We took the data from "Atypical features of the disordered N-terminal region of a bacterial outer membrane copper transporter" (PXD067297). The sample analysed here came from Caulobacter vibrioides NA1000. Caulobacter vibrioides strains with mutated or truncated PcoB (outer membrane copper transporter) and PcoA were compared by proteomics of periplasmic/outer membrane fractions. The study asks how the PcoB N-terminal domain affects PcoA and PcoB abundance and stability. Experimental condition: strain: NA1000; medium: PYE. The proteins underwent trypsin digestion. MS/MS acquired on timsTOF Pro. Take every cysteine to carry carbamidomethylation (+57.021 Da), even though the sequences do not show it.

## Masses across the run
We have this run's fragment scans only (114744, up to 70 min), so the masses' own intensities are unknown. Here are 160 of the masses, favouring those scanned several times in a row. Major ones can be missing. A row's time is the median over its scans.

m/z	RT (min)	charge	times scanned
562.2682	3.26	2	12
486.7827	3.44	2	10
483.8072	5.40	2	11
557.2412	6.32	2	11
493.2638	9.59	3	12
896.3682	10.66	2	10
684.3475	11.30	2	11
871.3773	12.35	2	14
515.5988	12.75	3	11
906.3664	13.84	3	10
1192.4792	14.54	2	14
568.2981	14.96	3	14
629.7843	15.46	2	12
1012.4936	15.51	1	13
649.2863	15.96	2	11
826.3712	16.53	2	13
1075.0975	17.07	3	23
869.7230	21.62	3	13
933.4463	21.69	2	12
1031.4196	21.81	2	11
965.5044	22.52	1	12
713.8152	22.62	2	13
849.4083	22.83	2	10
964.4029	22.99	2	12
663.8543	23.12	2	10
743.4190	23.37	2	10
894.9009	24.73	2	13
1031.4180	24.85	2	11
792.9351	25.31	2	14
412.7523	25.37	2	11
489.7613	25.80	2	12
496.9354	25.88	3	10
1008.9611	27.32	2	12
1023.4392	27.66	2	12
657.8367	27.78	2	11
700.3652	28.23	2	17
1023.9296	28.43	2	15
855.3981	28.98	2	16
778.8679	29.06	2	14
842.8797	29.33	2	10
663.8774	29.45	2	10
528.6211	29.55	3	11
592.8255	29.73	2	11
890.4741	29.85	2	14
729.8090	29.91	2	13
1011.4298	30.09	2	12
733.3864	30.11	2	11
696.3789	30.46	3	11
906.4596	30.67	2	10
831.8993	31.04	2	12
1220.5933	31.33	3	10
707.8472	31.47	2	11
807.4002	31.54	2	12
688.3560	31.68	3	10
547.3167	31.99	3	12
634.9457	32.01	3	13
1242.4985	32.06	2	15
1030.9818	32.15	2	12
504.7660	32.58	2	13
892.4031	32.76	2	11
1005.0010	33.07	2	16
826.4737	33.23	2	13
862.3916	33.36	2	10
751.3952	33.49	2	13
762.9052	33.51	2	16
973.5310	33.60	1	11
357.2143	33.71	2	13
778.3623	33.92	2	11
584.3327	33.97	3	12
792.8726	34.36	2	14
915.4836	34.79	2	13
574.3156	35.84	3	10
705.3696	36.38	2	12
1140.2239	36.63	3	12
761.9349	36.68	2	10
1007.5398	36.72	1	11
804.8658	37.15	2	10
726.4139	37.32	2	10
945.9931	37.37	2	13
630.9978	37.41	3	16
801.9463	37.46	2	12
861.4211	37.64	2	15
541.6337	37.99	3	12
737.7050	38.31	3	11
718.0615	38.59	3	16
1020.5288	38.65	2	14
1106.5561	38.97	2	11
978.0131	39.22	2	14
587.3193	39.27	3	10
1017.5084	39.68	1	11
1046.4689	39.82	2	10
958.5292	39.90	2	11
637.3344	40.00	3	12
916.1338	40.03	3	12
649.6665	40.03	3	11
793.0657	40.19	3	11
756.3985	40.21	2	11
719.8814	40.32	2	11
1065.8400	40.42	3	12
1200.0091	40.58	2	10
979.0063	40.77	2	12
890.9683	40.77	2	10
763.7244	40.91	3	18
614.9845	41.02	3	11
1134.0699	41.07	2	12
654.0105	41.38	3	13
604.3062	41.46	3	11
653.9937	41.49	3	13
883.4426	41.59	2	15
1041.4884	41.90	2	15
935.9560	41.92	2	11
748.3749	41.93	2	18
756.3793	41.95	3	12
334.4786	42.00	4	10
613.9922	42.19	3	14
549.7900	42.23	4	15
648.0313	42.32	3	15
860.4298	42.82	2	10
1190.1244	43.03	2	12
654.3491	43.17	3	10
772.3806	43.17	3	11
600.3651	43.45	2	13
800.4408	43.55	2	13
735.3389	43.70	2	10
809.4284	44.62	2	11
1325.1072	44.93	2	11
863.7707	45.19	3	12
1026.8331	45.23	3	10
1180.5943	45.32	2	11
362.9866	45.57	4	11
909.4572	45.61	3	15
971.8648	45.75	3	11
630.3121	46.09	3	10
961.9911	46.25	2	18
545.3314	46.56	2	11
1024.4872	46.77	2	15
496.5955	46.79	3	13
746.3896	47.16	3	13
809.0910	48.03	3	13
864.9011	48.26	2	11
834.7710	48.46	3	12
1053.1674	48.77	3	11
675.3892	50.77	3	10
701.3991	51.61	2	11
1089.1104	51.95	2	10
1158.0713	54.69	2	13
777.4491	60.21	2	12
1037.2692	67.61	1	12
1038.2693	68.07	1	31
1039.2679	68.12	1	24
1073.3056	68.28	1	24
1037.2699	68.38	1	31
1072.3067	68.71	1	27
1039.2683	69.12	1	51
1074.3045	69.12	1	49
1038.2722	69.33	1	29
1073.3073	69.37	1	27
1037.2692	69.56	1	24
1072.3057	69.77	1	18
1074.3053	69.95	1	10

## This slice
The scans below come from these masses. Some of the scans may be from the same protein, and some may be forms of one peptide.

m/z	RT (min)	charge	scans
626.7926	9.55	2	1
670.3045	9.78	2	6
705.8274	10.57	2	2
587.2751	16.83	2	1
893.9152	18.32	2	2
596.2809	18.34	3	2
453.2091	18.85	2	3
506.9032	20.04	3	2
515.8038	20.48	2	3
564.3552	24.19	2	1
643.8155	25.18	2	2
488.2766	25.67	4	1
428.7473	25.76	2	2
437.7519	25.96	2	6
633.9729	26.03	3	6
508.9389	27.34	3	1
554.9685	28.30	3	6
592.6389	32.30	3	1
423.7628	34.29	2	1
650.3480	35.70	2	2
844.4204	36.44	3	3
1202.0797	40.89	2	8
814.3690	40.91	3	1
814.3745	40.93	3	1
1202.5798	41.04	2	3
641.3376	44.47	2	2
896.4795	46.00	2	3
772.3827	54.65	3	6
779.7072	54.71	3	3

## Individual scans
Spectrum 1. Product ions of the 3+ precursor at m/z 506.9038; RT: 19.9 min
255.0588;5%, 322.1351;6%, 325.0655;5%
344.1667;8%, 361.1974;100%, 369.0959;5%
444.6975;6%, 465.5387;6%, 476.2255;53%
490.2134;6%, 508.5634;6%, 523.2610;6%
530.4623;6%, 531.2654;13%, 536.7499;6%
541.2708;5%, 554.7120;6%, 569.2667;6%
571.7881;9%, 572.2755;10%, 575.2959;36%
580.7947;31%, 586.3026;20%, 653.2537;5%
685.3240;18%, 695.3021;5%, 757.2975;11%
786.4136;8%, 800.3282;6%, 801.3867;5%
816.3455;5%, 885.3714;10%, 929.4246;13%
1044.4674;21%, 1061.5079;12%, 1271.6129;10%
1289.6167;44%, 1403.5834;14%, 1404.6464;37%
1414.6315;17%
Peak identities: {"361.1974": "y2 +WR", "476.2255": "y3 +D", "575.2959": "y4 +V", "1061.5079": "y8", "531.2654": "y8^2", "580.7947": "y9^2 +V", "1289.6167": "y10 +E", "1404.6464": "y11 +D", "816.3455": "b7", "344.1667": "y2-NH3", "444.6975": "y7-NH3^2", "1044.4674": "y8-NH3", "571.7881": "y9-H2O^2", "572.2755": "y9-NH3^2", "1271.6129": "y10-H2O"}
Proposed peptides:
#1 NDEVRDSQVDWR [99%]
Source protein: TonB-dependent outer membrane receptor ChvT (chvT, A0A0H3CCA6)

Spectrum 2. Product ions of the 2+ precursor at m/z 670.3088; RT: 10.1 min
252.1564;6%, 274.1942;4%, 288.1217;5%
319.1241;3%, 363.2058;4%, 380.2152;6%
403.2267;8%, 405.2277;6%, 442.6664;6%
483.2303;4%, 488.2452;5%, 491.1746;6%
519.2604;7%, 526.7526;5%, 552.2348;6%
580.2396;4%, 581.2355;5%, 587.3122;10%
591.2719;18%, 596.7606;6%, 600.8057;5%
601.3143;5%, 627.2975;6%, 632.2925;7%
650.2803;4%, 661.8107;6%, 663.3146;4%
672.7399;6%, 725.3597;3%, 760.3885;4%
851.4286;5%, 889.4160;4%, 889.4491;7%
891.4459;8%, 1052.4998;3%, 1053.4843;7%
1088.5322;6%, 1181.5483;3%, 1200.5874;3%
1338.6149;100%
Peak identities: {"403.2267": "y3 +EVR", "632.2925": "y5 +ND", "760.3885": "y6 +K", "889.4491": "y7 +E", "1052.4998": "y8 +Y", "526.7526": "y8^2", "1181.5483": "y9 +E", "591.2719": "y9^2", "288.1217": "b3 +SAE"}
Proposed peptides:
#1 SAEYEKNDEVR [99%]
Source protein: TonB-dependent outer membrane receptor ChvT (chvT, A0A0H3CCA6)

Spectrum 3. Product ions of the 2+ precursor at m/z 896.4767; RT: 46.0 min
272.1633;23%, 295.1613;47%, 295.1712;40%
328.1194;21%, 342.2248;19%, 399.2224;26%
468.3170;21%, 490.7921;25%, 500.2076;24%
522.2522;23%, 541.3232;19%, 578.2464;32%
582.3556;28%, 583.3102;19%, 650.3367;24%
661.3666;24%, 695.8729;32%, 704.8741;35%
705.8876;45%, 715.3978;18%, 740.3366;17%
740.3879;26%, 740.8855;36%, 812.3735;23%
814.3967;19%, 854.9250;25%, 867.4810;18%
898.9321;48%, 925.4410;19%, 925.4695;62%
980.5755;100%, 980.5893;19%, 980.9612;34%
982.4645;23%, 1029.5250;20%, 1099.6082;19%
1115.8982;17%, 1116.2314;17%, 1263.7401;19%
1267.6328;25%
Peak identities: {"295.1613": "y2 +LY", "812.3735": "y8", "925.4695": "y9 +I", "468.3170": "b4", "582.3556": "b5 +N", "867.4810": "b8 +GEV", "980.5755": "b9 +I", "399.2224": "int GEVI"}
Proposed peptides:
#1 LLIQNGEVITGSNSALY [85%]
Source protein: TonB-dependent outer membrane receptor ChvT (chvT, A0A0H3CCA6)

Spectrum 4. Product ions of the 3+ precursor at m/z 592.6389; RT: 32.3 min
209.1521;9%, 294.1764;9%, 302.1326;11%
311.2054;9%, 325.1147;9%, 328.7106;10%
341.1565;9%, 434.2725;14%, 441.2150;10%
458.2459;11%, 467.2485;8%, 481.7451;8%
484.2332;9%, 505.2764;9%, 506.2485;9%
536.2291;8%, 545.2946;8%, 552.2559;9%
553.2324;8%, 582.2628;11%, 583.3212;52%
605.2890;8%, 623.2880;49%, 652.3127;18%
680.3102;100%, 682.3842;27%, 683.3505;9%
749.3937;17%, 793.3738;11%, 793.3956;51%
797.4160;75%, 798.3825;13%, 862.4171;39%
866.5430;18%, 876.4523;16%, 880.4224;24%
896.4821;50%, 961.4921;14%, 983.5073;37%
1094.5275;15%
Peak identities: {"583.3212": "y5", "682.3842": "y6 +V", "797.4160": "y7 +D", "896.4821": "y8 +V", "983.5073": "y9 +S", "552.2559": "b6", "623.2880": "b7 +A", "680.3102": "b8 +G", "793.3956": "b9 +L", "880.4224": "b10 +S", "1094.5275": "b12 +VD", "605.2890": "b7-H2O", "862.4171": "b10-H2O", "961.4921": "b11-H2O", "481.7451": "b11-NH3^2", "652.3127": "a8", "302.1326": "int SVD"}
Proposed peptides:
#1 HVGSNGAGLSVDVDT[-18.0106]IPR [25%]
#2 HVGSNGAGLSVDVD[-18.0106]TIPR [15%]
The fragments leave the site open.
Source protein: TonB-dependent outer membrane receptor ChvT (chvT, A0A0H3CCA6), if the peptide is right

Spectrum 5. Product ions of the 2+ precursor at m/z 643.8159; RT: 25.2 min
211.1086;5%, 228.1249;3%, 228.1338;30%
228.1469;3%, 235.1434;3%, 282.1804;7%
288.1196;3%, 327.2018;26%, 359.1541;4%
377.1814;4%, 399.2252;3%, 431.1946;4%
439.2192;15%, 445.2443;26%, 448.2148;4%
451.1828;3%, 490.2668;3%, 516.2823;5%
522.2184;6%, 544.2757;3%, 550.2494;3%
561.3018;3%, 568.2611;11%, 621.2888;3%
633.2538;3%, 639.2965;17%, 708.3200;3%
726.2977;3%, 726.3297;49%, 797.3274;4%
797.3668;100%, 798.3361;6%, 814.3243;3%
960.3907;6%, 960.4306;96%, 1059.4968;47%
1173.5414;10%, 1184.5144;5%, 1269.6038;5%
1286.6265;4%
Peak identities: {"439.2192": "y3 +YEK", "568.2611": "y4 +E", "639.2965": "y5 +A", "726.3297": "y6 +S", "797.3668": "y7 +A", "960.4306": "y8 +Y", "1059.4968": "y9 +V", "1173.5414": "y10 +N", "228.1338": "b2 +LN", "327.2018": "b3 +V", "490.2668": "b4 +Y", "561.3018": "b5 +A", "550.2494": "y4-H2O", "621.2888": "y5-H2O", "708.3200": "y6-H2O", "211.1086": "b2-NH3", "544.2757": "b5-NH3", "1286.6265": "precursor", "288.1196": "int SAE", "359.1541": "int ASAE", "377.1814": "int NVY", "451.1828": "int SAEY"}
Proposed peptides:
#1 LNVYASAEYEK [99%]
Source protein: TonB-dependent outer membrane receptor ChvT (chvT, A0A0H3CCA6)

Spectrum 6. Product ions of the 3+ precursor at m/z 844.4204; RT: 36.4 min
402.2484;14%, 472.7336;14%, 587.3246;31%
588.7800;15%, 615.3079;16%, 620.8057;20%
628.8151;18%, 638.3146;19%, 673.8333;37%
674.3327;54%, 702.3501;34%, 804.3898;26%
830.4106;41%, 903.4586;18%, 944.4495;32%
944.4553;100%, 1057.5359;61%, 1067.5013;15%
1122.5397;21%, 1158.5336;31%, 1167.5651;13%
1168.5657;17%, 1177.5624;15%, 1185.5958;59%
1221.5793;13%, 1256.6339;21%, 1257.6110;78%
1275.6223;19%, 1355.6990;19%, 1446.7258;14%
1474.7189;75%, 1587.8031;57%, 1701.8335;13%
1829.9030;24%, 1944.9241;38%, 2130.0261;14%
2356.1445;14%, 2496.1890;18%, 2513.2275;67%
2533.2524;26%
Peak identities: {"402.2484": "y3 +LNR", "587.3246": "y5 +GQ", "702.3501": "y6 +D", "830.4106": "y7 +Q", "944.4553": "y8 +N", "472.7336": "y8^2", "1057.5359": "y9 +I", "1185.5958": "y10 +Q", "1256.6339": "y11 +A", "628.8151": "y11^2", "1355.6990": "y12 +V", "804.3898": "b7", "903.4586": "b8 +V", "588.7800": "b11^2 +DGT", "1275.6223": "b12 +V", "638.3146": "b12^2", "673.8333": "b13^2 +A", "1474.7189": "b14 +Q", "1587.8031": "b15 +I", "1701.8335": "b16 +N", "1829.9030": "b17 +Q", "1944.9241": "b18 +D", "2130.0261": "b20 +GQ", "1168.5657": "y10-NH3", "1158.5336": "b11-H2O", "1257.6110": "b12-H2O", "1446.7258": "a14", "674.3327": "b13^2 13C"}
Proposed peptides:
#1 KNFDGLEVDGTVAQINQDGQLNR [99%]
Source protein: TonB-dependent outer membrane receptor ChvT (chvT, A0A0H3CCA6)

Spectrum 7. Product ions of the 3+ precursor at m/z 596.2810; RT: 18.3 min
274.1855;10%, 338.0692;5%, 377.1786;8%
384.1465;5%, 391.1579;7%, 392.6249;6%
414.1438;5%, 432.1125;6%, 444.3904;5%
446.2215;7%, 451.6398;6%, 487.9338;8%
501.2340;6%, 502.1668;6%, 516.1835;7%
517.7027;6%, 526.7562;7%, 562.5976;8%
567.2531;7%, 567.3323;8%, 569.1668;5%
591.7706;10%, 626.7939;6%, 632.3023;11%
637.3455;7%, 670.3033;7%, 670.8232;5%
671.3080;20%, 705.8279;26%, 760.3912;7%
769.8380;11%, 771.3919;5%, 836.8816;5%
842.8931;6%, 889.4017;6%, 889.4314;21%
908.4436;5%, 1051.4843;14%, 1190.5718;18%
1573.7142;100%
Relative to scan 2, the neutral mass is about 447.22 Da heavier. Shared peaks include scan 2's y5, y6, y7 and y8^2.
Peak identities: {"274.1855": "y2 +VR", "632.3023": "y5 +NDE", "760.3912": "y6 +K", "889.4314": "y7 +E", "526.7562": "y8^2 +Y", "626.7939": "y10^2 +AE", "670.3033": "y11^2 +S", "705.8279": "y12^2 +A", "1573.7142": "y13 +Y", "836.8816": "y14^2 +V", "377.1786": "b3 +NVY", "501.2340": "y4-NH3"}
Proposed peptides:
#1 NVYASAEYEKNDEVR [99%]
Source protein: TonB-dependent outer membrane receptor ChvT (chvT, A0A0H3CCA6)

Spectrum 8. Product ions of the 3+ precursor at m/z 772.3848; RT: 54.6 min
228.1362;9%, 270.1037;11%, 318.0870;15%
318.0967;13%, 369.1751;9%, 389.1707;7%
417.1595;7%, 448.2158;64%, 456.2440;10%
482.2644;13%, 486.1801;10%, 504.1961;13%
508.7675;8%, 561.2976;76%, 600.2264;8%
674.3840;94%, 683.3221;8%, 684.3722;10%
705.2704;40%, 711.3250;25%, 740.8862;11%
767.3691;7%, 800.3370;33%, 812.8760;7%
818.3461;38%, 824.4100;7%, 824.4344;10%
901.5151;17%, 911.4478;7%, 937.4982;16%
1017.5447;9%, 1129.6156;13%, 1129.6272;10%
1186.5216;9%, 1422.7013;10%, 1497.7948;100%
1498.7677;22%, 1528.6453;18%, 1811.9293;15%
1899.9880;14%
Peak identities: {"448.2158": "y4", "561.2976": "y5 +I", "674.3840": "y6 +L", "901.5151": "y8 +NI", "508.7675": "y9^2 +D", "1129.6156": "y10 +L", "1497.7948": "y14", "1811.9293": "y17 +NSL", "318.0967": "b3 +DSD", "417.1595": "b4 +V", "504.1961": "b5 +S", "705.2704": "b7 +NS", "818.3461": "b8 +L", "1186.5216": "b12", "740.8862": "y14-NH3^2", "486.1801": "b5-H2O", "600.2264": "b6-H2O", "800.3370": "b8-H2O", "228.1362": "int NI", "369.1751": "int PDGV", "456.2440": "int LDNI", "482.2644": "int PDGVL"}
Proposed peptides:
#1 DSDVSNSLPDGVLDNILISDAR [99%]
Source protein: TonB-dependent outer membrane receptor ChvT (chvT, A0A0H3CCA6)

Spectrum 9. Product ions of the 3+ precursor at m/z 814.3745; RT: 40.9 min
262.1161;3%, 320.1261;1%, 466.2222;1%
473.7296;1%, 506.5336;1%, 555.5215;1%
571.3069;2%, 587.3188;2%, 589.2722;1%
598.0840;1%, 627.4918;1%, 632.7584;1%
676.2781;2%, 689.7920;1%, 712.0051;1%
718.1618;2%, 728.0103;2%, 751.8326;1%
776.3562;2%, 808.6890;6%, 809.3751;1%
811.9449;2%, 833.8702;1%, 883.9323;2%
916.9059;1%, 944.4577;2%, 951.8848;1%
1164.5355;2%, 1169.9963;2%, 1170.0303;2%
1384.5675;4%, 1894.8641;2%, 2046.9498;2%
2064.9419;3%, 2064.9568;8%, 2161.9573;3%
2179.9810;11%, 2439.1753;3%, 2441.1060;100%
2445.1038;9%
Peak identities: {"587.3188": "y5", "944.4577": "y8 +NQD", "833.8702": "y15^2", "1894.8641": "y17 +EV", "2064.9568": "y19 +GL", "2179.9810": "y20 +D", "776.3562": "y21^3 +F", "262.1161": "b2 +NF", "676.2781": "b6", "1384.5675": "b13", "2046.9498": "y19-H2O", "2161.9573": "y20-H2O", "808.6890": "precursor-NH3^3", "2441.1060": "precursor"}
Proposed peptides:
#1 NFDGLEVDGTVAQINQDGQLNR with a potassium ion in place of a proton (+37.956 Da); the site is not settled [40%]
Source protein: TonB-dependent outer membrane receptor ChvT (chvT, A0A0H3CCA6), if the peptide is right

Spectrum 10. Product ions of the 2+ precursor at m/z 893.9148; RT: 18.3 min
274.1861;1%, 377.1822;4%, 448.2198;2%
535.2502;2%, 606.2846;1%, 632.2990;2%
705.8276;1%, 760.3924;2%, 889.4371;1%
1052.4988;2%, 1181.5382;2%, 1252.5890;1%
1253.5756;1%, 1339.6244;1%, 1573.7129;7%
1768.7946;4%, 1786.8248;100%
Same neutral mass as scan 7, in a different charge state and at about the same time. Shared peaks include scan 7's b3, y2, y5, y6, y7, y12^2 and y13.
Peak identities: {"274.1861": "y2 +VR", "632.2990": "y5 +NDE", "760.3924": "y6 +K", "889.4371": "y7 +E", "1052.4988": "y8 +Y", "1181.5382": "y9 +E", "1252.5890": "y10 +A", "1339.6244": "y11 +S", "705.8276": "y12^2 +A", "1573.7129": "y13 +Y", "377.1822": "b3 +NVY", "448.2198": "b4 +A", "535.2502": "b5 +S", "606.2846": "b6 +A", "1786.8248": "precursor"}
Proposed peptides:
#1 NVYASAEYEKNDEVR [99%]
Source protein: TonB-dependent outer membrane receptor ChvT (chvT, A0A0H3CCA6)

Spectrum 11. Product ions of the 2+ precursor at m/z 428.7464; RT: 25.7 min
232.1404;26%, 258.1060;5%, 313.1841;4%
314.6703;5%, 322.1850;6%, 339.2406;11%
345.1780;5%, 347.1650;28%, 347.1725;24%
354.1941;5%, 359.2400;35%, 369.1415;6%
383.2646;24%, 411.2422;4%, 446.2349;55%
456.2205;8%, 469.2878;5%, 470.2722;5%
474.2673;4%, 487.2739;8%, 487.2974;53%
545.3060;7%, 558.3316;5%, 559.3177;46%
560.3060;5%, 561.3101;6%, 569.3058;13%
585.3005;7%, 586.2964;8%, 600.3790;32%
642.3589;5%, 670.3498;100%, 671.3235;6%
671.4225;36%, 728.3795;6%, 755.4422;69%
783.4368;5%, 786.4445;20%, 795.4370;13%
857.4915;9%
Peak identities: {"232.1404": "y2 +GR", "347.1650": "y3 +D", "446.2349": "y4 +V", "559.3177": "y5 +L", "642.3589": "y6 +T[-18.0106]", "755.4422": "y7 +L"}
Proposed peptides:
#1 TLT[-18.0106]LVDGR [85%]
#2 T[-18.0106]LTLVDGR [5%]
The fragments leave the site open.
Source protein: TonB-dependent outer membrane receptor ChvT (chvT, A0A0H3CCA6)

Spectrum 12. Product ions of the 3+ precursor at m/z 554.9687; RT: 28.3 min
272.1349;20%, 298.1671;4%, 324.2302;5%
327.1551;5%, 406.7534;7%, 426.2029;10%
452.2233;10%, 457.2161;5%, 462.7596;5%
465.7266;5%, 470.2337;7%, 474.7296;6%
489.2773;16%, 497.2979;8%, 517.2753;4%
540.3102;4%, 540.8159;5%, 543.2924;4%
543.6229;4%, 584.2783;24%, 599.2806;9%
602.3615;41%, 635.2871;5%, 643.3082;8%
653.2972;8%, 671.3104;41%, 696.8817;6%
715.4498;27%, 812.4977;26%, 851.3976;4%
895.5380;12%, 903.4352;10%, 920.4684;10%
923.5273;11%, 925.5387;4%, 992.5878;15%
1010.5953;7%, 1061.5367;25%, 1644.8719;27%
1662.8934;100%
Peak identities: {"489.2773": "y4", "602.3615": "y5 +I", "715.4498": "y6 +L", "812.4977": "y7 +P", "406.7534": "y7^2", "895.5380": "y8 +T[-18.0106]", "992.5878": "y9 +P", "540.3102": "y10^2 +S", "272.1349": "b2 +RD", "470.2337": "b4 +PT", "584.2783": "b5 +N", "671.3104": "b6 +S", "851.3976": "b8 +PT[-18.0106]", "426.2029": "b8^2", "474.7296": "b9^2 +P", "1061.5367": "b10 +L", "452.2233": "b4-H2O", "653.2972": "b6-H2O", "327.1551": "b6-H2O^2", "465.7266": "b9-H2O^2", "1662.8934": "precursor", "324.2302": "int PLI", "540.8159": "y10^2 13C"}
Proposed peptides:
#1 RDPTNSPT[-18.0106]PLIQVSR [70%]
#2 RDPTNS[-18.0106]PTPLIQVSR [20%]
The fragments leave the site open.
Source protein: TonB-dependent outer membrane receptor ChvT (chvT, A0A0H3CCA6)

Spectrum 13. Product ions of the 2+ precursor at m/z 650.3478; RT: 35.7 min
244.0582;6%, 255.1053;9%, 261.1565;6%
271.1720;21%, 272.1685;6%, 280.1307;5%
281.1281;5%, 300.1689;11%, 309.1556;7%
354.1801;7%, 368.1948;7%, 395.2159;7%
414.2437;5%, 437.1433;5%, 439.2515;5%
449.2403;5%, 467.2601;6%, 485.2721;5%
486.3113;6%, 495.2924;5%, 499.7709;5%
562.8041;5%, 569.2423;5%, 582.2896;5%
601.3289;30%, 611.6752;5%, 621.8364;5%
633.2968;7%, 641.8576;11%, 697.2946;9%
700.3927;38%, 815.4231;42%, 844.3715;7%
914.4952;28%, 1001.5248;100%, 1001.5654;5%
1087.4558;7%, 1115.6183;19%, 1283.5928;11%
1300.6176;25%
Peak identities: {"272.1685": "y2 +PR", "486.3113": "y4 +TI", "601.3289": "y5 +D", "700.3927": "y6 +V", "815.4231": "y7 +D", "914.4952": "y8 +V", "1001.5248": "y9 +S", "621.8364": "y12^2 +AGL", "485.2721": "b6", "449.2403": "y8-NH3^2", "368.1948": "b5-H2O", "467.2601": "b6-H2O", "582.2896": "b7-H2O"}
Proposed peptides:
#1 GAGLSVDVDTIPR [99%]
Source protein: TonB-dependent outer membrane receptor ChvT (chvT, A0A0H3CCA6)

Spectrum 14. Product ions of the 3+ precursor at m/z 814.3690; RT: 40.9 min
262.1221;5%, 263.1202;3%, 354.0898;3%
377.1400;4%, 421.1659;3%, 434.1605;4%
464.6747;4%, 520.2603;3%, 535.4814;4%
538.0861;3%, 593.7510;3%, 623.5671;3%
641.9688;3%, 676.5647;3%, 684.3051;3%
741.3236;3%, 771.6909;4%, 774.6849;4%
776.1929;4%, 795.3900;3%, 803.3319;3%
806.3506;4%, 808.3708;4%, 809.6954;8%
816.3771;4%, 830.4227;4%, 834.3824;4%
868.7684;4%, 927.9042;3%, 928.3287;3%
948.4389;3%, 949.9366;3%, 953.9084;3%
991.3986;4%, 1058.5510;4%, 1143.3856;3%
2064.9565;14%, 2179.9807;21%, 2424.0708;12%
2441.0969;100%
Peak identities: {"830.4227": "y7", "2064.9565": "y19", "2179.9807": "y20 +D", "262.1221": "b2 +NF", "377.1400": "b3 +D", "434.1605": "b4 +G", "928.3287": "b8", "520.2603": "y9-H2O^2", "808.3708": "precursor-H2O^3", "2441.0969": "precursor"}
Proposed peptides:
#1 NFDGLEVDGTVAQINQDGQLNR + a calcium ion in place of two protons (+37.947 Da) (site open) [40%]
Source protein: TonB-dependent outer membrane receptor ChvT (chvT, A0A0H3CCA6), if the peptide is right

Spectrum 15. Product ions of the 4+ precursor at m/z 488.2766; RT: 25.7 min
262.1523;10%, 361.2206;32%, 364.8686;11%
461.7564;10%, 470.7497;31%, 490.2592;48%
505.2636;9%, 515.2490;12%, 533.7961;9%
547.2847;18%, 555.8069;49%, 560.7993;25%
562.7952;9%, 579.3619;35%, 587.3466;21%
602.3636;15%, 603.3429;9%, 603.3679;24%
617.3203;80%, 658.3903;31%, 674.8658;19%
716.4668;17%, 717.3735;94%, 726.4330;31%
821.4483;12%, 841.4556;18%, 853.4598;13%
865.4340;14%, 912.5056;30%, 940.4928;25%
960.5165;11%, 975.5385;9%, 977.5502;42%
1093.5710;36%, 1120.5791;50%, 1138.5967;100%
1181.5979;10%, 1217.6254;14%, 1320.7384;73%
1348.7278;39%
Peak identities: {"262.1523": "y2 +SR", "361.2206": "y3 +V", "602.3636": "y5 +IQ", "853.4598": "b7", "940.4928": "b8 +S", "470.7497": "b8^2", "1138.5967": "b10 +PT", "1348.7278": "b12 +PL", "674.8658": "b12^2", "1120.5791": "b10-H2O", "560.7993": "b10-H2O^2", "1217.6254": "b11-H2O", "1320.7384": "a12", "975.5385": "precursor^2"}
Proposed peptides:
#1 IRRDPTNSPTPLIQVSR [90%]
Source protein: TonB-dependent outer membrane receptor ChvT (chvT, A0A0H3CCA6)

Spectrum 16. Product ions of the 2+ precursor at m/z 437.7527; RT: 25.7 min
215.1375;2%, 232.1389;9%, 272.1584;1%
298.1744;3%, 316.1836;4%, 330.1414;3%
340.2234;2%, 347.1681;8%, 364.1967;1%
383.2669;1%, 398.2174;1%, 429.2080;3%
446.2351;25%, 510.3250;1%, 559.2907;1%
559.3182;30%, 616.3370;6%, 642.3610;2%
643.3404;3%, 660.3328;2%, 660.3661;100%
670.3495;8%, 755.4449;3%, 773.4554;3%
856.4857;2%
Against scan 11, this peptide measures about 18.01 Da heavier. Shared peaks include scan 11's y2, y3, y4 and y5. Moved by the same mass: scan 11's y6 to 660.3661, y7 to 773.4554.
Peak identities: {"232.1389": "y2 +GR", "347.1681": "y3 +D", "446.2351": "y4 +V", "559.3182": "y5 +L", "660.3661": "y6 +T", "773.4554": "y7 +L", "215.1375": "b2 +TL", "316.1836": "b3 +T", "330.1414": "y3-NH3", "429.2080": "y4-NH3", "642.3610": "y6-H2O", "643.3404": "y6-NH3", "755.4449": "y7-H2O", "298.1744": "b3-H2O", "510.3250": "b5-H2O"}
Proposed peptides:
#1 TLTLVDGR [99%]
Source protein: TonB-dependent outer membrane receptor ChvT (chvT, A0A0H3CCA6)

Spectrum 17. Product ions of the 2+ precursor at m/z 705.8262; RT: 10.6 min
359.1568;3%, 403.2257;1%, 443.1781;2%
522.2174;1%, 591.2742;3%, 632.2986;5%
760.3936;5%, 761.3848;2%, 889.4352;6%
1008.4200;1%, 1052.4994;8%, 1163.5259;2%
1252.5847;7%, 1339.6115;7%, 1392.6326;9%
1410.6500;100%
Against scan 2, this peptide measures about 71.03 Da heavier. The peaks in common include scan 2's y3, y5, y6, y7, y8 and y9^2. Shifted by that mass: that scan's b3 to 359.1568 (b4 here), y9 to 1252.5847 (y10 here).
Peak identities: {"403.2257": "y3 +EVR", "632.2986": "y5 +ND", "760.3936": "y6 +K", "889.4352": "y7 +E", "1052.4994": "y8 +Y", "591.2742": "y9^2 +E", "1252.5847": "y10 +A", "1339.6115": "y11 +S", "359.1568": "b4", "522.2174": "b5 +Y", "1008.4200": "b9", "1163.5259": "y9-H2O", "1410.6500": "precursor"}
Proposed peptides:
#1 ASAEYEKNDEVR [99%]
Source protein: TonB-dependent outer membrane receptor ChvT (chvT, A0A0H3CCA6)

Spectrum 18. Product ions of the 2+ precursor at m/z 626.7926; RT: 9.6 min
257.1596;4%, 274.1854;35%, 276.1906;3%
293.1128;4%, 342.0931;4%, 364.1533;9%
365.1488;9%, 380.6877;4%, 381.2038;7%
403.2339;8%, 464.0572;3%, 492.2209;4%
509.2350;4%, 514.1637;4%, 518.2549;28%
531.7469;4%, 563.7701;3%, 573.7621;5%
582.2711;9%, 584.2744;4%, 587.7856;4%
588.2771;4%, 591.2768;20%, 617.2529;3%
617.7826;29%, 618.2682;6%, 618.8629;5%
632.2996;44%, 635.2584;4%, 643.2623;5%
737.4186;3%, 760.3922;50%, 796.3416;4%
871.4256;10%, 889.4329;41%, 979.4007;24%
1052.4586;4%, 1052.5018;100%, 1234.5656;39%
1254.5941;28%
Relative to scan 2, this peptide measures about 87.03 Da lighter. Recurring here: scan 2's y3, y5, y6, y7, y8 and y9^2.
Peak identities: {"274.1854": "y2 +VR", "403.2339": "y3 +E", "518.2549": "y4 +D", "632.2996": "y5 +N", "760.3922": "y6 +K", "889.4329": "y7 +E", "1052.5018": "y8 +Y", "591.2768": "y9^2 +E", "364.1533": "b3 +AEY", "979.4007": "b8", "257.1596": "y2-NH3", "871.4256": "y7-H2O", "582.2711": "y9-H2O^2", "617.7826": "precursor-H2O^2", "618.2682": "precursor-NH3^2", "293.1128": "int EY"}
Proposed peptides:
#1 AEYEKNDEVR [99%]
Source protein: TonB-dependent outer membrane receptor ChvT (chvT, A0A0H3CCA6)

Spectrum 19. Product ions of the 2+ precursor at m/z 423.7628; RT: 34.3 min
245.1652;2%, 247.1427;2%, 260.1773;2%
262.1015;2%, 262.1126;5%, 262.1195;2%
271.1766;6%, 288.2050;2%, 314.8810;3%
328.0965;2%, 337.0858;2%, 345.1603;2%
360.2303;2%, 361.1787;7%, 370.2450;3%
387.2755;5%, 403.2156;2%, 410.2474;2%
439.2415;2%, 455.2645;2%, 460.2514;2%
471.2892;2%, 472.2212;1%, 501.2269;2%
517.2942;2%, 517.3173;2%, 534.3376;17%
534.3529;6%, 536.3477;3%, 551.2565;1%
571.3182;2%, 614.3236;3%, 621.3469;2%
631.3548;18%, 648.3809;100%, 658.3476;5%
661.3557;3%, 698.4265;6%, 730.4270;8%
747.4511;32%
Peak identities: {"288.2050": "y2 +LR", "387.2755": "y3 +V", "534.3376": "y4 +F", "648.3809": "y5 +N", "747.4511": "y6 +V", "460.2514": "b4", "271.1766": "y2-NH3", "370.2450": "y3-NH3", "517.3173": "y4-NH3", "631.3548": "y5-NH3", "730.4270": "y6-NH3", "247.1427": "int FV", "262.1195": "int NF", "360.2303": "int FVL"}
Proposed peptides:
#1 VVNFVLR [99%]
Source protein: TonB-dependent outer membrane receptor ChvT (chvT, A0A0H3CCA6)

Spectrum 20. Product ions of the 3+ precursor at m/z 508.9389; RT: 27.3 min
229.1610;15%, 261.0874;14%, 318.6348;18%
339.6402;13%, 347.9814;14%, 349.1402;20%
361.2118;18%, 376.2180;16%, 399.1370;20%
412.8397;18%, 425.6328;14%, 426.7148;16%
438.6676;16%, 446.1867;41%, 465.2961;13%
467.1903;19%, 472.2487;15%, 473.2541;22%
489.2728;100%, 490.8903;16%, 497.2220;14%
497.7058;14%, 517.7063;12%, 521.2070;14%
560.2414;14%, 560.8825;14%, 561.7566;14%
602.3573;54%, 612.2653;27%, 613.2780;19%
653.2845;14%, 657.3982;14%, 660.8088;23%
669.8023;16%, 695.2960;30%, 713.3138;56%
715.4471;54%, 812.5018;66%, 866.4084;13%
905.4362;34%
Peak identities: {"489.2728": "y4", "602.3573": "y5 +I", "715.4471": "y6 +L", "812.5018": "y7 +P", "612.2653": "b6", "713.3138": "b7 +T", "472.2487": "y4-NH3", "695.2960": "b7-H2O", "905.4362": "b9-H2O"}
Proposed peptides:
#1 DPTNSPTPLIQVSR [90%]
Source protein: TonB-dependent outer membrane receptor ChvT (chvT, A0A0H3CCA6)

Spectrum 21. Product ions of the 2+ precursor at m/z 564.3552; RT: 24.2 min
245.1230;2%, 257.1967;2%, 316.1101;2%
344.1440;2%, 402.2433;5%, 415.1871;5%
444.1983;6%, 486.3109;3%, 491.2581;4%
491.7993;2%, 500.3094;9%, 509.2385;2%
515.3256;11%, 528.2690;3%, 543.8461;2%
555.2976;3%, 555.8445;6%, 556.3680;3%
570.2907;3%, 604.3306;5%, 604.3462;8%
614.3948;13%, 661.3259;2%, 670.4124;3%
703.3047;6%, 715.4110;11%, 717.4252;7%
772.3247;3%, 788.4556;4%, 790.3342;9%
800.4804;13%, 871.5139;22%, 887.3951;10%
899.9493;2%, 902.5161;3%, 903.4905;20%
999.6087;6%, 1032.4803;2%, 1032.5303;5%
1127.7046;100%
Peak identities: {"402.2433": "y3 +LNR", "515.3256": "y4 +L", "614.3948": "y5 +V", "800.4804": "y6 +W", "871.5139": "y7 +A", "999.6087": "y8 +K", "500.3094": "y8^2", "257.1967": "b2 +KK", "491.7993": "y8-NH3^2", "555.8445": "precursor-NH3^2", "1127.7046": "precursor"}
Proposed peptides:
#1 KKAWVLLNR [99%]
Source protein: TonB-dependent outer membrane receptor ChvT (chvT, A0A0H3CCA6)

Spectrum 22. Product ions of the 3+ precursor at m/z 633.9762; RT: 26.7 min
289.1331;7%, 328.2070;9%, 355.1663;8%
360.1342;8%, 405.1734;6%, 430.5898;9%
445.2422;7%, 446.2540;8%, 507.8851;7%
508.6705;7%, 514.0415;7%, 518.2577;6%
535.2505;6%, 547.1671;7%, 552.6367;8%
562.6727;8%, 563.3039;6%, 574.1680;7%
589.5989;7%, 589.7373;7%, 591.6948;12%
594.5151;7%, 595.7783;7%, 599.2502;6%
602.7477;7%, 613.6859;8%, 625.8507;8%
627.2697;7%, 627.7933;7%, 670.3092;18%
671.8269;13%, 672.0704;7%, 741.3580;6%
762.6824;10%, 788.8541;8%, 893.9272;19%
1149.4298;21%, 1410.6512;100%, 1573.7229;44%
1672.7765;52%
Against scan 5, the neutral mass is about 613.29 Da heavier. Shifted by that mass: that scan's y7 to 1410.6512 (y12 here), y8 to 1573.7229 (y13 here), y9 to 1672.7765 (y14 here).
Peak identities: {"518.2577": "y4", "670.3092": "y11^2", "1410.6512": "y12 +A", "1573.7229": "y13 +Y", "1672.7765": "y14 +V", "893.9272": "y15^2 +N", "535.2505": "int YEKN"}
Proposed peptides:
#1 LNVYASAEYEKNDEVR [90%]
Source protein: TonB-dependent outer membrane receptor ChvT (chvT, A0A0H3CCA6)

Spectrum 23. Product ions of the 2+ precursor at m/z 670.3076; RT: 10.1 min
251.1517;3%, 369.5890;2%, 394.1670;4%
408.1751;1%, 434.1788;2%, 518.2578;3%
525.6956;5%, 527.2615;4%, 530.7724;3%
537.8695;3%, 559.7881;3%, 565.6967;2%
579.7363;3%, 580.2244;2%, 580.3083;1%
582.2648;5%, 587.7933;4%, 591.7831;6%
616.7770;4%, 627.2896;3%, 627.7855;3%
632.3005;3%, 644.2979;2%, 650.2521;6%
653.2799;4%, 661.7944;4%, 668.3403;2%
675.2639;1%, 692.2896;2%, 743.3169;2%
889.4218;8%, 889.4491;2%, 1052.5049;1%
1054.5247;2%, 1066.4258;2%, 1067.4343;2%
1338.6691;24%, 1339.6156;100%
Same precursor as scan 2 and at about the same time. The peaks in common include scan 2's y5, y7 and y8.
Peak identities: {"518.2578": "y4", "632.3005": "y5 +N", "889.4491": "y7 +EK", "1052.5049": "y8 +Y", "580.2244": "b5", "1066.4258": "b9", "582.2648": "y9-H2O^2", "661.7944": "precursor-NH3^2", "1339.6156": "precursor", "1067.4343": "b9 13C"}
Proposed peptides:
#1 SAEYEKNDEVR [90%]
Source protein: TonB-dependent outer membrane receptor ChvT (chvT, A0A0H3CCA6)

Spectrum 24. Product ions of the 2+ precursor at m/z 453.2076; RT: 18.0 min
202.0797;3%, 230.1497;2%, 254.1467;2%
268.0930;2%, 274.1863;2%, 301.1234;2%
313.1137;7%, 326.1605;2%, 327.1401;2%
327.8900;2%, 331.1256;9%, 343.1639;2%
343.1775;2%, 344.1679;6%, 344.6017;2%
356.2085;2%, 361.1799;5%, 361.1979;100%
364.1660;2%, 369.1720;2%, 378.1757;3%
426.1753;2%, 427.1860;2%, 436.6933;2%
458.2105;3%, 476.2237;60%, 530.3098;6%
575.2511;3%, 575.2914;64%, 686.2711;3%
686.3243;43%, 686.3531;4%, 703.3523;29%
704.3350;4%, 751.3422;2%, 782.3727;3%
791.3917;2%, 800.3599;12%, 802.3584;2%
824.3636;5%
Relative to scan 1, the neutral mass is about 613.29 Da lighter. Recurring here: that scan's y2, y3 and y4.
Peak identities: {"361.1979": "y2 +WR", "476.2237": "y3 +D", "575.2914": "y4 +V", "703.3523": "y5 +Q", "331.1256": "b3 +DSQ", "344.1679": "y2-NH3", "458.2105": "y3-H2O", "686.3243": "y5-NH3", "343.1775": "y5-H2O^2", "313.1137": "b3-H2O", "343.1639": "int QVD"}
Proposed peptides:
#1 DSQVDWR [99%]
Source protein: TonB-dependent outer membrane receptor ChvT (chvT, A0A0H3CCA6)

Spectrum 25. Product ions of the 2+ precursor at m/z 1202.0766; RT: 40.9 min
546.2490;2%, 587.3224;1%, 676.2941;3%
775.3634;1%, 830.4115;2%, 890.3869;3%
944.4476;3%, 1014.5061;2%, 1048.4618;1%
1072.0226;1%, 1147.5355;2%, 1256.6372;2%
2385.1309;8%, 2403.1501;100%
Relative to scan 6, this peptide measures about 128.10 Da lighter. Shared peaks include that scan's y5, y7, y8 and y11. Moved by the same mass: scan 6's b7 to 676.2941 (b6 here), b8 to 775.3634 (b7 here), b12 to 1147.5355 (b11 here).
Peak identities: {"587.3224": "y5", "830.4115": "y7 +QD", "944.4476": "y8 +N", "1256.6372": "y11 +AQI", "676.2941": "b6", "775.3634": "b7 +V", "890.3869": "b8 +D", "1048.4618": "b10 +GT", "1147.5355": "b11 +V", "2403.1501": "precursor"}
Proposed peptides:
#1 NFDGLEVDGTVAQINQDGQLNR [90%]
Source protein: TonB-dependent outer membrane receptor ChvT (chvT, A0A0H3CCA6)

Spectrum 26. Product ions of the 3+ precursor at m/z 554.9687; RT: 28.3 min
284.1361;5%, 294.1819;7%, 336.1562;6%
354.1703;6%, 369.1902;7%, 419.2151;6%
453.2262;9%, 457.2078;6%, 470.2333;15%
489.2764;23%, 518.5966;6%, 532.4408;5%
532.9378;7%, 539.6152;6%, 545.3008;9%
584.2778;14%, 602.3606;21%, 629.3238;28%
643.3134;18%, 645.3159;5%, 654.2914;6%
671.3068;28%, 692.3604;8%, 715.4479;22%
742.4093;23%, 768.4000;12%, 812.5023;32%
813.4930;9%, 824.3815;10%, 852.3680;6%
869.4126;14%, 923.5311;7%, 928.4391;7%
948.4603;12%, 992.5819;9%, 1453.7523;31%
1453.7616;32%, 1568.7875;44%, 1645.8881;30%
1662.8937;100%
Against scan 20, this peptide measures about 138.09 Da heavier. Recurring here: that scan's y4, y5, y6 and y7.
Peak identities: {"489.2764": "y4", "602.3606": "y5 +I", "715.4479": "y6 +L", "812.5023": "y7 +P", "992.5819": "y9 +PT[-18.0106]", "369.1902": "b3 +RDP", "470.2333": "b4 +T", "584.2778": "b5 +N", "671.3068": "b6 +S", "336.1562": "b6^2", "948.4603": "b9 +PT[-18.0106]P", "654.2914": "b6-NH3", "692.3604": "b13-H2O^2", "643.3134": "a6", "1662.8937": "precursor", "294.1819": "int T[-18.0106]PL"}
Proposed peptides:
#1 RDPTNSPT[-18.0106]PLIQVSR [85%]
Source protein: TonB-dependent outer membrane receptor ChvT (chvT, A0A0H3CCA6)

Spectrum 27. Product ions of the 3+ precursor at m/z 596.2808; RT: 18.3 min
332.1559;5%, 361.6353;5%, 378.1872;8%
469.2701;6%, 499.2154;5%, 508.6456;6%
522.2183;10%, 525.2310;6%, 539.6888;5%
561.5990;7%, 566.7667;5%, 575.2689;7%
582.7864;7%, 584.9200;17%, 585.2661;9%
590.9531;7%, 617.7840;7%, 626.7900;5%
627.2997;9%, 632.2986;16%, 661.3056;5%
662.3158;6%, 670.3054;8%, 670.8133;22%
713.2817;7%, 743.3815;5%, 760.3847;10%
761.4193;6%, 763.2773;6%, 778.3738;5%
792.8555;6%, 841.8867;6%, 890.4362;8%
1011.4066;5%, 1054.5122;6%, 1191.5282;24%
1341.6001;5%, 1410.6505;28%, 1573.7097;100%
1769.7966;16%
The same precursor as scan 7 and at about the same time. Shared peaks include scan 7's y5, y6, y10^2, y11^2 and y13.
Peak identities: {"632.2986": "y5", "760.3847": "y6 +K", "626.7900": "y10^2", "670.3054": "y11^2 +S", "1410.6505": "y12 +A", "1573.7097": "y13 +Y", "617.7840": "y10-H2O^2", "661.3056": "y11-H2O^2"}
Proposed peptides:
#1 NVYASAEYEKNDEVR [90%]
Source protein: TonB-dependent outer membrane receptor ChvT (chvT, A0A0H3CCA6)

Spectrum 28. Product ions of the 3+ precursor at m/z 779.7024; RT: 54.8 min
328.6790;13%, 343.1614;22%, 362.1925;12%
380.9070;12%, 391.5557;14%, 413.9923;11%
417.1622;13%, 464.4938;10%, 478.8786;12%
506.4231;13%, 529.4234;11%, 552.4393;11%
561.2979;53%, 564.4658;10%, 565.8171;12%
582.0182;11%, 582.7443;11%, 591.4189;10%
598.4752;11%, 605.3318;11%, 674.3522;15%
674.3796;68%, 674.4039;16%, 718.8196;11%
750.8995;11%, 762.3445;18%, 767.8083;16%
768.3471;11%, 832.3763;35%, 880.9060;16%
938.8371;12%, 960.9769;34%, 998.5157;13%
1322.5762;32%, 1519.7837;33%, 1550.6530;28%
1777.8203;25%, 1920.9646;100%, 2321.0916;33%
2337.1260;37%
Peak identities: {"561.2979": "y5", "674.3796": "y6 +L", "1519.7837": "y14", "1920.9646": "y18", "960.9769": "y18^2", "417.1622": "b4", "1550.6530": "b15", "998.5157": "y9-H2O", "2337.1260": "precursor", "343.1614": "int LDN"}
Proposed peptides:
#1 DSDVSNSLPDGVLDNILISDAR and a sodium ion in place of a proton (+21.982 Da), position not fixed by the fragments [35%]
Source protein: TonB-dependent outer membrane receptor ChvT (chvT, A0A0H3CCA6), if the peptide is right

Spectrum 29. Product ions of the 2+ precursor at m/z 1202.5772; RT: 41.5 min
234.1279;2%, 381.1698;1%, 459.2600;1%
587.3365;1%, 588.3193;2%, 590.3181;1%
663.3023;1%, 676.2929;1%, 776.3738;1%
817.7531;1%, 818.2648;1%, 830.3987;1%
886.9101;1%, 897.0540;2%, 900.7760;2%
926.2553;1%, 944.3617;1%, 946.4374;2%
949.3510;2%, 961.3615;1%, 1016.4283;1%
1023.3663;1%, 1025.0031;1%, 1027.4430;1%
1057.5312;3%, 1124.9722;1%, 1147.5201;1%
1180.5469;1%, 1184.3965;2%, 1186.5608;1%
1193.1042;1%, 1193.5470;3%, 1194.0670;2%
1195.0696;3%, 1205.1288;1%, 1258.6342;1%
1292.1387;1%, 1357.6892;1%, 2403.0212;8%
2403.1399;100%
Peak identities: {"587.3365": "y5", "830.3987": "y7 +QD", "1057.5312": "y9 +IN", "676.2929": "b6", "1147.5201": "b11", "234.1279": "a2", "1193.5470": "precursor-NH3^2", "2403.1399": "precursor"}
Proposed peptides:
#1 NFDGLEVDGTVAQINQDGQLNR as its M+1 isotope [40%]
#2 NFDGLEVDGTVAQ[+0.9840]INQDGQLNR [15%]
The 1 Da shift has two readings: isotope or deamidation.
Source protein: TonB-dependent outer membrane receptor ChvT (chvT, A0A0H3CCA6), if the peptide is right

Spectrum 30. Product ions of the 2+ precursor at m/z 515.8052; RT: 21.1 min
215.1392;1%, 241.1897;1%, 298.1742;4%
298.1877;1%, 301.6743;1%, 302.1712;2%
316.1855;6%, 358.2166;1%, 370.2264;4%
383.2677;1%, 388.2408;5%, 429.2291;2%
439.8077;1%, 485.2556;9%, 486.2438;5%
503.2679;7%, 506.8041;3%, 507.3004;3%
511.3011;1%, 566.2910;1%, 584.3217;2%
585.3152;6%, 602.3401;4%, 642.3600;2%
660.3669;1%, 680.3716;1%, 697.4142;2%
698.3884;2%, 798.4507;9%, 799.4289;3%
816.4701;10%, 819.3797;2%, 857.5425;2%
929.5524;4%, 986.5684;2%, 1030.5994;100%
Relative to scan 16, this peptide measures about 156.11 Da heavier. Recurring here: that scan's b2 and b3. Moved by the same mass: scan 16's y2 to 388.2408 (y3 here), y3 to 503.2679 (y4 here), y4 to 602.3401 (y5 here), y6 to 816.4701 (y7 here), y7 to 929.5524 (y8 here).
Peak identities: {"388.2408": "y3 +GRR", "503.2679": "y4 +D", "602.3401": "y5 +V", "301.6743": "y5^2", "358.2166": "y6^2 +L", "816.4701": "y7 +T", "929.5524": "y8 +L", "215.1392": "b2 +TL", "316.1855": "b3 +T", "485.2556": "y4-H2O", "486.2438": "y4-NH3", "584.3217": "y5-H2O", "585.3152": "y5-NH3", "697.4142": "y6-H2O", "698.3884": "y6-NH3", "798.4507": "y7-H2O", "799.4289": "y7-NH3", "298.1742": "b3-H2O", "506.8041": "precursor-H2O^2", "507.3004": "precursor-NH3^2", "1030.5994": "precursor"}
Proposed peptides:
#1 TLTLVDGRR [99%]
Source protein: TonB-dependent outer membrane receptor ChvT (chvT, A0A0H3CCA6)

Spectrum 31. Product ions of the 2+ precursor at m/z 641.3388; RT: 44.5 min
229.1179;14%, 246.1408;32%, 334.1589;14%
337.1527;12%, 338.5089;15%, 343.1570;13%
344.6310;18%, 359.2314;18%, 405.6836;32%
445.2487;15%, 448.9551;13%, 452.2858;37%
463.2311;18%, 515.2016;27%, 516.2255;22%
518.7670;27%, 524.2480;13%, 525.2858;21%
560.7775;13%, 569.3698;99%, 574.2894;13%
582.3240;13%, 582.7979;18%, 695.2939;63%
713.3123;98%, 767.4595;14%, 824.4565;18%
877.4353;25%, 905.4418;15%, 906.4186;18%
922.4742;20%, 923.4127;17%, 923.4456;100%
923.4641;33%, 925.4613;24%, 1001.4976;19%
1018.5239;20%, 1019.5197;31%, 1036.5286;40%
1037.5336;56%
Against scan 20, the neutral mass is about 243.13 Da lighter. Recurring here: that scan's b7. Moved by the same mass: scan 20's y4 to 246.1408 (y2 here), y5 to 359.2314 (y3 here), y7 to 569.3698 (y5 here).
Peak identities: {"246.1408": "y2 +QV", "359.2314": "y3 +I", "569.3698": "y5 +PL", "767.4595": "y7 +PT", "515.2016": "b5", "713.3123": "b7 +PT", "923.4456": "b9 +PL", "1036.5286": "b10 +I", "229.1179": "y2-NH3", "695.2939": "b7-H2O", "905.4418": "b9-H2O", "906.4186": "b9-NH3", "1018.5239": "b10-H2O", "1019.5197": "b10-NH3", "452.2858": "int PLIQ"}
Proposed peptides:
#1 DPTNSPTPLIQV [75%]
Source protein: TonB-dependent outer membrane receptor ChvT (chvT, A0A0H3CCA6), if the peptide is right

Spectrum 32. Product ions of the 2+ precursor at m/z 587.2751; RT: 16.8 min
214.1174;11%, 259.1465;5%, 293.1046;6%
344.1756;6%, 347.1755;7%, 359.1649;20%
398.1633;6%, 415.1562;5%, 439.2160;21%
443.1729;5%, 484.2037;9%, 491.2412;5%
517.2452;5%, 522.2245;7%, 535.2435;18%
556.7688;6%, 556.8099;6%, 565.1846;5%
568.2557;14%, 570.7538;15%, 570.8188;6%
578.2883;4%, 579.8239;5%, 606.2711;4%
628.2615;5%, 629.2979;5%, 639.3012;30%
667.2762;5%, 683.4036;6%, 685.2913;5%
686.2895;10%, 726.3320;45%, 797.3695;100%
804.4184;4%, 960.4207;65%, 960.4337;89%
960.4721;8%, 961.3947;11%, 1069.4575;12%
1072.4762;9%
Relative to scan 5, this peptide measures about 113.08 Da lighter. The peaks in common include scan 5's y3, y4, y5, y6, y7 and y8. Shifted by that mass: scan 5's b3 to 214.1174 (b2 here).
Peak identities: {"439.2160": "y3 +YEK", "568.2557": "y4 +E", "639.3012": "y5 +A", "726.3320": "y6 +S", "797.3695": "y7 +A", "960.4337": "y8 +Y", "214.1174": "b2 +NV", "535.2435": "b5 +YAS", "359.1649": "b3-H2O", "517.2452": "b5-H2O"}
Proposed peptides:
#1 NVYASAEYEK [99%]
Source protein: TonB-dependent outer membrane receptor ChvT (chvT, A0A0H3CCA6)

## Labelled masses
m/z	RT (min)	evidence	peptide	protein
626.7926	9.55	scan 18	AEYEKNDEVR	chvT
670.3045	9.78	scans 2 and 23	SAEYEKNDEVR	chvT
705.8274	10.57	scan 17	ASAEYEKNDEVR	chvT
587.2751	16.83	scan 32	NVYASAEYEK	chvT
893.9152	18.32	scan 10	NVYASAEYEKNDEVR	chvT
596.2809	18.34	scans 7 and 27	NVYASAEYEKNDEVR	chvT
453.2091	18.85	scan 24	DSQVDWR	chvT
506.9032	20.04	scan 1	NDEVRDSQVDWR	chvT
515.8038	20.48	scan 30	TLTLVDGRR	chvT
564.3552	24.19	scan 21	KKAWVLLNR	chvT
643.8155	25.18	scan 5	LNVYASAEYEK	chvT
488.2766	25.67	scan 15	IRRDPTNSPTPLIQVSR	chvT
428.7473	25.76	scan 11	TLT[-18.0106]LVDGR (site uncertain)	chvT
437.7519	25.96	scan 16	TLTLVDGR	chvT
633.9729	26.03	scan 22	LNVYASAEYEKNDEVR	chvT
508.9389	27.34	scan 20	DPTNSPTPLIQVSR	chvT
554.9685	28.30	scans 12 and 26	RDPTNSPT[-18.0106]PLIQVSR	chvT
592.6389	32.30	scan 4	HVGSNGAGLSVDVDT[-18.0106]IPR (only a guess)	chvT, if the peptide is right
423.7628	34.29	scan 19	VVNFVLR	chvT
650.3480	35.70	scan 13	GAGLSVDVDTIPR	chvT
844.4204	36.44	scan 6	KNFDGLEVDGTVAQINQDGQLNR	chvT
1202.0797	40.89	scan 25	NFDGLEVDGTVAQINQDGQLNR	chvT
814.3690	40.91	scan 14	NFDGLEVDGTVAQINQDGQLNR with a calcium ion in place of two protons (+37.947 Da) (unlocalised) (only a guess)	chvT, if the peptide is right
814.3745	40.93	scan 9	NFDGLEVDGTVAQINQDGQLNR, carrying a potassium ion in place of a proton (+37.956 Da) at an undetermined site (only a guess)	chvT, if the peptide is right
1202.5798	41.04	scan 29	NFDGLEVDGTVAQINQDGQLNR as its M+1 isotope (only a guess)	chvT, if the peptide is right
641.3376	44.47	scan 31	DPTNSPTPLIQV (uncertain)	chvT, if the peptide is right
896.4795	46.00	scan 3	LLIQNGEVITGSNSALY	chvT
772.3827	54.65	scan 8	DSDVSNSLPDGVLDNILISDAR	chvT
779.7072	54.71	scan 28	DSDVSNSLPDGVLDNILISDAR plus a sodium ion in place of a proton (+21.982 Da), site not determined (only a guess)	chvT, if the peptide is right

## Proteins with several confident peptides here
- Scans 1, 2, 3, 5, 6, 7, 8, 10, 11, 12, 13, 15, 16, 17, 18, 19, 20, 21, 22, 23, 24, 25, 26, 27, 30 and 32: 21 peptides of TonB-dependent outer membrane receptor ChvT (chvT, A0A0H3CCA6). These scans cover residues 51-67, 120-128, 134-163, 171-200 and 215-268 of its 1093 residues. Scans 4, 9, 14, 28, 29 and 31 may belong here too.